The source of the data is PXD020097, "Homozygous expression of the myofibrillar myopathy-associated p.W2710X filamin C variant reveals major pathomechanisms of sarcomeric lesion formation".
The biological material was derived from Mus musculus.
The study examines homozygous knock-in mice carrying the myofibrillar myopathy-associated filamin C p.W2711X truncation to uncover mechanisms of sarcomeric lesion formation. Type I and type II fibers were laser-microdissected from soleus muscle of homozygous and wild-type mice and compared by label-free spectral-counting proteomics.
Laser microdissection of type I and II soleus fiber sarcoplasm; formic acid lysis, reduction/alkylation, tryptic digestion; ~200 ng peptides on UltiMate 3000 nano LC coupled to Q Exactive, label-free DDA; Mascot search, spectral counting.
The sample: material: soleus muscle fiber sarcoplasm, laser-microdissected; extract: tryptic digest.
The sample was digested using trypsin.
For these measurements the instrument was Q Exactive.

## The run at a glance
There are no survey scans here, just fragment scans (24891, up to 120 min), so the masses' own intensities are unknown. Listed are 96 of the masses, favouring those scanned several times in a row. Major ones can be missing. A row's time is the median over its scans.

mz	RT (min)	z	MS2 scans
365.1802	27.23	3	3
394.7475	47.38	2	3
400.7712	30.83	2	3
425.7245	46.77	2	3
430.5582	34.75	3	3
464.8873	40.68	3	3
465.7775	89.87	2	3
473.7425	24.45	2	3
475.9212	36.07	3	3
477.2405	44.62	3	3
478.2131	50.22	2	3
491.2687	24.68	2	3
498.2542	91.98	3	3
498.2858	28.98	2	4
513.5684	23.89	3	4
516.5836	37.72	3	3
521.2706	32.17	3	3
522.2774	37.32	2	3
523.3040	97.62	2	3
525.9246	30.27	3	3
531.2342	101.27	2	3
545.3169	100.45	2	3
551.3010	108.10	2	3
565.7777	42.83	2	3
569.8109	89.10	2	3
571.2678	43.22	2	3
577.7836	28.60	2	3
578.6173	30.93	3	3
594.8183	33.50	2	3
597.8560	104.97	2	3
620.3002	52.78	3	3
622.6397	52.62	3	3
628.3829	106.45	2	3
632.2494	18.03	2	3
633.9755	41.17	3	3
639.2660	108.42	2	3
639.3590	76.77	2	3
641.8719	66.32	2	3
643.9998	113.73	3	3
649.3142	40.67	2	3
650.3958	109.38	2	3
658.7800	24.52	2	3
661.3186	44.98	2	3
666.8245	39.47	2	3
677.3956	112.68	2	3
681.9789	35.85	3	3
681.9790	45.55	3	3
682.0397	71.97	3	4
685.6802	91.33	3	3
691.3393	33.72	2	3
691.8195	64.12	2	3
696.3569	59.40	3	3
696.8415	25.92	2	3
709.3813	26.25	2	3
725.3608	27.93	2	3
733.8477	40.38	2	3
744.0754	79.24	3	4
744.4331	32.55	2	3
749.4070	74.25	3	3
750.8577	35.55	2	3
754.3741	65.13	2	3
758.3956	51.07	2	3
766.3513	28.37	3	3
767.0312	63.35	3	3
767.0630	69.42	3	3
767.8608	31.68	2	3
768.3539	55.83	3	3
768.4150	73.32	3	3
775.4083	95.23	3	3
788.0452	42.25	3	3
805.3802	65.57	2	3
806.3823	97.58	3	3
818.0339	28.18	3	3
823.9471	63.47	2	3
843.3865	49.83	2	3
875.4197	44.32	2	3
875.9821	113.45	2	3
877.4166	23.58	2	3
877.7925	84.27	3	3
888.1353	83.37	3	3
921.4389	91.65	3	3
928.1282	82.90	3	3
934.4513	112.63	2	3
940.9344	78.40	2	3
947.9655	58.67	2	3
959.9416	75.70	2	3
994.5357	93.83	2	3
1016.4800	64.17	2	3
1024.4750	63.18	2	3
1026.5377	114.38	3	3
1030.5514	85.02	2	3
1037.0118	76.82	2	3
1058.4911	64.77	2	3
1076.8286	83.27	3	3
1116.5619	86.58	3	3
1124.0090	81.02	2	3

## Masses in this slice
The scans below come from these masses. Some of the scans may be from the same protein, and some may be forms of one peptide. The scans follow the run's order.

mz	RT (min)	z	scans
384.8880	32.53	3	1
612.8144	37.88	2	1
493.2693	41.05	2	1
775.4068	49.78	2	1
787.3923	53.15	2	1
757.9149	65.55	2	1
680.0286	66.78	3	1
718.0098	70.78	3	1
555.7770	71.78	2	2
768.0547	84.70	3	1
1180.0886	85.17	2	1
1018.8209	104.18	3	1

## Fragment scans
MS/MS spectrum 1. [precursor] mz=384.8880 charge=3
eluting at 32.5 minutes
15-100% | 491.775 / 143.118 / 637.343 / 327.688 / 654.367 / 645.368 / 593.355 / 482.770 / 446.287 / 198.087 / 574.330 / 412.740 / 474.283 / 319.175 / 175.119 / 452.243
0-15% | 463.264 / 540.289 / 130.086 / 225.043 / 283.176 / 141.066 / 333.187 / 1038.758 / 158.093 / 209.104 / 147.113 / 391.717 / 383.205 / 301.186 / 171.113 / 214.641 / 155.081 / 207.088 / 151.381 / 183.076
Top hit: GLGTGLPERPR (confidence 99%)
Peak assignments:
143.118,a2+
158.093,y1-NH3+
171.113,b2+
175.119,y1+
214.641,y3++
319.175,y5-NH3++
327.688,y5++
383.205,PER internal
412.740,y7++
463.264,y8++
482.770,y9-H2O++
491.775,y9++
540.289,y4-NH3+
637.343,y5-NH3+
654.367,y5+

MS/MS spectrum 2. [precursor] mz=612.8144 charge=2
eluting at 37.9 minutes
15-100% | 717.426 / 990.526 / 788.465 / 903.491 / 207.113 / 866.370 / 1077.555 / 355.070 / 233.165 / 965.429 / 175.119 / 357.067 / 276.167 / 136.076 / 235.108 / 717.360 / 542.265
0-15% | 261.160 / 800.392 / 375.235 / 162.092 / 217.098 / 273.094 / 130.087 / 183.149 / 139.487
Top hit: FSSDASK(+27.99)VVTR (confidence 90%)
Peak assignments:
175.119,y1+
207.113,a2+
217.098,b2-H2O+
235.108,b2+
276.167,y2+
375.235,y3+
717.426,y6+
788.465,y7+
903.491,y8+
990.526,y9+
1077.555,y10+

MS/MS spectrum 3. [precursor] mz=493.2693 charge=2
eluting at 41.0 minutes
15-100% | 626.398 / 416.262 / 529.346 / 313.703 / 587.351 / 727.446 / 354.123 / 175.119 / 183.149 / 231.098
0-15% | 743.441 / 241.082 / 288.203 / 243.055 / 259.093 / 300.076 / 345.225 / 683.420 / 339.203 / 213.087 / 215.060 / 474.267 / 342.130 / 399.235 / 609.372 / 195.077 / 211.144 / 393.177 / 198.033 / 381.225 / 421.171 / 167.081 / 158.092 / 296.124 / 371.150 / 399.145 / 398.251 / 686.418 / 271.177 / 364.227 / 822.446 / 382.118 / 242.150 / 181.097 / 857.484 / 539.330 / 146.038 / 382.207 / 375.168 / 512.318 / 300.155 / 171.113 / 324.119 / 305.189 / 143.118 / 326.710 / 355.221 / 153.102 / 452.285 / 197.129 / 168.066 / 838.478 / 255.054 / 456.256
Top hit: EETPIQLR (confidence 99%)
Peak assignments:
158.092,y1-NH3+
175.119,y1+
183.149,PI-CO internal
211.144,PI internal
231.098,a2+
241.082,b2-H2O+
242.150,IQ internal
259.093,b2+
271.177,y2-NH3+
288.203,y2+
305.189,y5-NH3++
313.703,y5++
339.203,PIQ internal
342.130,b3-H2O+
355.221,y6-H2O++
364.227,y6++
398.251,y3-H2O+
399.235,y3-NH3+
416.262,y3+
452.285,PIQL internal
512.318,y4-NH3+
529.346,y4+
609.372,y5-NH3+
626.398,y5+
727.446,y6+
838.478,y7-H2O+

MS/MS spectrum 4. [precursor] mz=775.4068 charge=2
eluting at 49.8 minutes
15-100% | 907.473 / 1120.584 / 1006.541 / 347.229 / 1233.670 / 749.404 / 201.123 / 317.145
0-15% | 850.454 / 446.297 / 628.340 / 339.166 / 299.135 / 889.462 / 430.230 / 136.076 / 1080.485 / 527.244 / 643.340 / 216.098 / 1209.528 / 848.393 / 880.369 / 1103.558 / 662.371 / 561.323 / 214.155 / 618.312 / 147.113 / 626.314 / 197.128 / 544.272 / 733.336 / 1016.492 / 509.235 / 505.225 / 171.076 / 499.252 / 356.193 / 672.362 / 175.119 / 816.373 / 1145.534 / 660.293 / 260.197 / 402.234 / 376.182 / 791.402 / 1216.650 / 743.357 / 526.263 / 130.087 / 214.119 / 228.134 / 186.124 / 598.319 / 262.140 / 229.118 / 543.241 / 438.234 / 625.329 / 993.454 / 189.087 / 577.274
Top hit: TSQLNVGTSTDVSLK (confidence 99%)
Peak assignments:
130.087,y1-NH3+
147.113,y1+
171.076,b2-H2O+
186.124,NV-CO internal
189.087,b2+
201.123,SL internal
214.119,NV internal
216.098,SQ internal
228.134,LN internal
260.197,y2+
299.135,b3-H2O+
317.145,b3+
347.229,y3+
356.193,QLN internal
402.234,a4+
430.230,b4+
446.297,y4+
526.263,b5-H2O+
527.244,b5-NH3+
544.272,b5+
561.323,y5+
625.329,b6-H2O+
626.314,b6-NH3+
643.340,b6+
662.371,y6+
672.362,y13-H2O++
749.404,y7+
850.454,y8+
889.462,y9-H2O+
907.473,y9+
1006.541,y10+
1103.558,y11-NH3+
1120.584,y11+
1216.650,y12-NH3+
1233.670,y12+

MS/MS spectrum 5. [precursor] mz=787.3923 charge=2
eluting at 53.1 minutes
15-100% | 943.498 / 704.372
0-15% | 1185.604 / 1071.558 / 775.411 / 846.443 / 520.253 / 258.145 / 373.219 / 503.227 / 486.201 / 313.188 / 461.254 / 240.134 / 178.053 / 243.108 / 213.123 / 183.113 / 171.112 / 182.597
Top hit: LGSMNQPAAPFSPTR (confidence 99%)
Peak assignments:
171.112,b2+
240.134,b3-H2O+
243.108,NQ internal
258.145,b3+
373.219,y3+
486.201,b5-NH3+
503.227,b5+
704.372,y6+
775.411,y7+
846.443,y8+
943.498,y9+
1071.558,y10+
1185.604,y11+

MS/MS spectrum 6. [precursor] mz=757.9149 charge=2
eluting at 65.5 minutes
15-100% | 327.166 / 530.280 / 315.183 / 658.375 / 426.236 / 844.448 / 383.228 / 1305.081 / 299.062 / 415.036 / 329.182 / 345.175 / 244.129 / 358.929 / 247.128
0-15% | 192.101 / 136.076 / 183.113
Top hit: SGVTVQVWKPSVVE (confidence 90%)
Peak assignments:
244.129,b3+
247.128,y2+
315.183,WK internal
327.166,b4-H2O+
329.182,TVQ internal
345.175,b4+
383.228,PSVV internal
426.236,b5-H2O+
530.280,y5+
658.375,y6+
844.448,y7+

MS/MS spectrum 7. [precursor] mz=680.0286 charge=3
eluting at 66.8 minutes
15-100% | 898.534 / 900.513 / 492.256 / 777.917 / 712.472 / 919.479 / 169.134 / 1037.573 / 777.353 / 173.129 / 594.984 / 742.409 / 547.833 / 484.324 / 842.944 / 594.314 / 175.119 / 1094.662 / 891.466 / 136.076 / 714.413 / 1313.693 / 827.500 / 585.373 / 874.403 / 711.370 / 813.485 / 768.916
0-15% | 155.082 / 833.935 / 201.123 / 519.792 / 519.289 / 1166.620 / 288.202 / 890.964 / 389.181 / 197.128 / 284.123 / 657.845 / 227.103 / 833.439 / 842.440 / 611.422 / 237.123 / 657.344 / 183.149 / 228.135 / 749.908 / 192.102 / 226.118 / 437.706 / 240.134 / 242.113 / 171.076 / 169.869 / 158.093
Top hit: VTGPEGALFEHSVETPLVR (confidence 90%)
Peak assignments:
155.082,GP internal
158.093,y1-NH3+
173.129,a2+
175.119,y1+
201.123,b2+
227.103,PE internal
240.134,b3-H2O+
284.123,GPE internal
484.324,y4+
519.289,y9++
519.792,y9++ iso1
585.373,y5+
594.314,y16+++
657.344,y11++
657.845,y11++ iso1
714.413,y6+
768.916,y14-H2O++
777.917,y14++
813.485,y7+
833.439,y15-H2O++
833.935,y15-NH3++
842.440,y15++
890.964,y16++
900.513,y8+
919.479,y17++
1037.573,y9+
1166.620,y10+
1313.693,y11+
Probable co-eluting peptide: YTPVADTPILIR [z=2] - y2+ 288.202, y5+ 611.422, y6+ 712.472, y7+ 827.500, y8+ 898.534, y10+ 1094.662

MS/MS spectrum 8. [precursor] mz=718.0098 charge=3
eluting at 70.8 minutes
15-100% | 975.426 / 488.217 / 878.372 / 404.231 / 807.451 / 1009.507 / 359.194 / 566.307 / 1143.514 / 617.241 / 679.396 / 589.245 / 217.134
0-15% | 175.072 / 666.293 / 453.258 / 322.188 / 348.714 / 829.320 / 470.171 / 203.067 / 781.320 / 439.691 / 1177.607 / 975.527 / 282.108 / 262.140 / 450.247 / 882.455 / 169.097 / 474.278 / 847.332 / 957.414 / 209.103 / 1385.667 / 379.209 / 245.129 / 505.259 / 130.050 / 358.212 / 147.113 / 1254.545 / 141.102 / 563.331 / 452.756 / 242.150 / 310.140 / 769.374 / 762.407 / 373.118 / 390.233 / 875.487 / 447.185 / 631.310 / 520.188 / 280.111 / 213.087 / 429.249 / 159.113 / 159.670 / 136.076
Top hit: DSPFIAHIQPAPPDC(+57.02)FPDK (confidence 99%)
Peak assignments:
141.102,PA-CO internal
147.113,y1+
169.097,PA internal
175.072,a2+
203.067,b2+
209.103,AH internal
213.087,PD internal
217.134,PF-CO internal
242.150,IQ internal
245.129,PF internal
262.140,y2+
282.108,b3-H2O+
310.140,PPD internal
322.188,IAH internal
358.212,PFI internal
359.194,y3+
373.118,PDC(+57.02) internal
379.209,HIQ internal
429.249,PFIA internal
439.691,y7++
447.185,b4+
450.247,AHIQ internal
470.171,PPDC(+57.02) internal
488.217,y8++
505.259,b9++
520.188,PDC(+57.02)F internal
566.307,PFIAH internal
617.241,PPDC(+57.02)F internal
631.310,b6+
666.293,y5+
679.396,PFIAHI internal
781.320,y6+
878.372,y7+
957.414,y8-H2O+
975.426,y8+
1009.507,b9+
1143.514,y10+
1177.607,b11+
1254.545,y11-NH3+

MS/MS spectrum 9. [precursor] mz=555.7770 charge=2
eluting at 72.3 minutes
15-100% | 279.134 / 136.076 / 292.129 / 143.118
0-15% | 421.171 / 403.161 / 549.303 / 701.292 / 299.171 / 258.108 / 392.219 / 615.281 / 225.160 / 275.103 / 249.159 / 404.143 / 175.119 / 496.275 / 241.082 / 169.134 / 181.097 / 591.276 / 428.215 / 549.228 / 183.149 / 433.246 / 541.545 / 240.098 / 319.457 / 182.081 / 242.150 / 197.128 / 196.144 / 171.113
Top hit: GLQEYQLPY (confidence 99%)
Peak assignments:
136.076,Y immonium
143.118,a2+
171.113,b2+
182.081,y1+
240.098,QE-H2O internal
242.150,LQ internal
258.108,QE internal
279.134,y2+
292.129,YQ internal
299.171,b3+
392.219,y3+
403.161,QEY-H2O internal
421.171,QEY internal
428.215,b4+
549.228,QEYQ internal
591.276,b5+

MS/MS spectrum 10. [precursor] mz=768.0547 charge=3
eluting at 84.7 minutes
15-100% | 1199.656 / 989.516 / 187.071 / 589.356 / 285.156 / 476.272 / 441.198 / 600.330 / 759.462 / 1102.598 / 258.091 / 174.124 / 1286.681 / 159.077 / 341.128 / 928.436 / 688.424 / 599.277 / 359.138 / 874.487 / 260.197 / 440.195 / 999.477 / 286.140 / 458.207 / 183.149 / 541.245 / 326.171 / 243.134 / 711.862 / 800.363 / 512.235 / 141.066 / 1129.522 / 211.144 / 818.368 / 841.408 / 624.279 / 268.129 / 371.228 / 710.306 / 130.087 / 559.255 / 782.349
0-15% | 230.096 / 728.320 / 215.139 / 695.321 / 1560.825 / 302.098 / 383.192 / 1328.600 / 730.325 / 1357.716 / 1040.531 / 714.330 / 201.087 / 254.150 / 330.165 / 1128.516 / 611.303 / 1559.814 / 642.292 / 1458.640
Top hit: GEVPC(+57.02)TVTTASPLDDAVLSELK (confidence 98%)
Peak assignments:
130.087,y1-NH3+
159.077,a2+
183.149,PL-CO internal
187.071,b2+
211.144,PL internal
215.139,EL-CO internal
230.096,PC(+57.02)-CO internal
243.134,EL internal
258.091,PC(+57.02) internal
260.197,y2+
268.129,b3-H2O+
286.140,b3+
302.098,DDA internal
326.171,EVP internal
330.165,LSE internal
341.128,PC(+57.02)T-H2O internal
359.138,PC(+57.02)T internal
371.228,y3-H2O+
383.192,b4+
441.198,PLDD internal
458.207,VPC(+57.02)T internal
476.272,y4+
512.235,PLDDA internal
559.255,PC(+57.02)TVT internal
589.356,y5+
600.330,y11++
611.303,PLDDAV internal
688.424,y6+
759.462,y7+
874.487,y8+
989.516,y9+
1102.598,y10+
1199.656,y11+
1286.681,y12+
1357.716,y13+
1559.814,y15+
1560.825,y15+ iso1

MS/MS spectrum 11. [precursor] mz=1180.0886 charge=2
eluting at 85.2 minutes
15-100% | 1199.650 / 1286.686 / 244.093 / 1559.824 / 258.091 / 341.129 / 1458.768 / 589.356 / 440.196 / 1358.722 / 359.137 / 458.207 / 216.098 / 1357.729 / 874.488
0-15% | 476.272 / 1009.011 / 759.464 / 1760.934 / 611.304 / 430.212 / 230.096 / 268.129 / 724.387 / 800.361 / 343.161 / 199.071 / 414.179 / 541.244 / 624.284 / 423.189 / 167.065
Top hit: (+57.02)-GEVPC(+57.02)TVTTASPLDDAVLSELK (confidence 45%) / GE(+57.02)VPC(+57.02)TVTTASPLDDAVLSELK (confidence 20%)
Positional isomers that this scan does not fully resolve.
Peak assignments for the leading candidate:
216.098,a2+
230.096,PC(+57.02)-CO internal
244.093,b2+
258.091,PC(+57.02) internal
341.129,PC(+57.02)T-H2O internal
343.161,b3+
359.137,PC(+57.02)T internal
458.207,VPC(+57.02)T internal
476.272,y4+
589.356,y5+
611.304,PLDDAV internal
759.464,y7+
800.361,b7+
874.488,y8+
1009.011,y19++
1199.650,y11+
1286.686,y12+
1357.729,y13+
1358.722,y13+ iso1
1458.768,y14+
1559.824,y15+

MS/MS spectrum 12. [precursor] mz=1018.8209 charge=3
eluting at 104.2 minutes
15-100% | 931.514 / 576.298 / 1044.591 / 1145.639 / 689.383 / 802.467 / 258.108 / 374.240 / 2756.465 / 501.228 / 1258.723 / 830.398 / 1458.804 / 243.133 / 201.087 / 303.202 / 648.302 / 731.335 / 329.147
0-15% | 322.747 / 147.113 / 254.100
Top hit: AGEAATFTVDC(+57.02)SEAGEAELTIEILSDAGVK (confidence 99%)
Peak assignments:
147.113,y1+
201.087,EA internal
243.133,EL internal
258.108,b3+
303.202,y3+
329.147,b4+
374.240,y4+
501.228,b6+
576.298,y6+
648.302,b7+
689.383,y7+
731.335,b8-H2O+
802.467,y8+
830.398,b9-H2O+
931.514,y9+
1044.591,y10+
1145.639,y11+
1258.723,y12+
1458.804,y14+

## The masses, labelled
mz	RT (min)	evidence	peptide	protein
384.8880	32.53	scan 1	GLGTGLPERPR	Jph2
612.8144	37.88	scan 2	FSSDASK(+27.99)VVTR	Flnc
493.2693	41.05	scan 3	EETPIQLR	Tcap
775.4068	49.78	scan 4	TSQLNVGTSTDVSLK	Flnc
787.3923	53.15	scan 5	LGSMNQPAAPFSPTR	Synpo2
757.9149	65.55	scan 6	SGVTVQVWKPSVVE	Synpo2
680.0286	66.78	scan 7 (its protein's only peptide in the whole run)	VTGPEGALFEHSVETPLVR	Sgcg (rests on one peptide)
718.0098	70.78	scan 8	DSPFIAHIQPAPPDC(+57.02)FPDK	Flnc
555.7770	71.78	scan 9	GLQEYQLPY	Tcap
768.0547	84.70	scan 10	GEVPC(+57.02)TVTTASPLDDAVLSELK	Atp5po
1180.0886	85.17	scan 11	(+57.02)-GEVPC(+57.02)TVTTASPLDDAVLSELK (only a guess)	Atp5po, if the peptide is right
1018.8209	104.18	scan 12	AGEAATFTVDC(+57.02)SEAGEAELTIEILSDAGVK	Flnc

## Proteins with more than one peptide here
- Scans 2, 4, 8 and 12: 4 peptides of Filamin-C (Flnc, Q8VHX6). These scans cover residues 652-670, 1171-1200, 1955-1969 and 2632-2642 of its 2726 residues.
- Scans 3 and 9: 2 peptides of Telethonin (Tcap, O70548). These scans cover residues 77-85 and 107-114 of its 167 residues.
- Scans 5 and 6: 2 peptides of Synaptopodin-2 (Synpo2, Q91YE8). These scans cover residues 585-599 and 1073-1086 of its 1087 residues.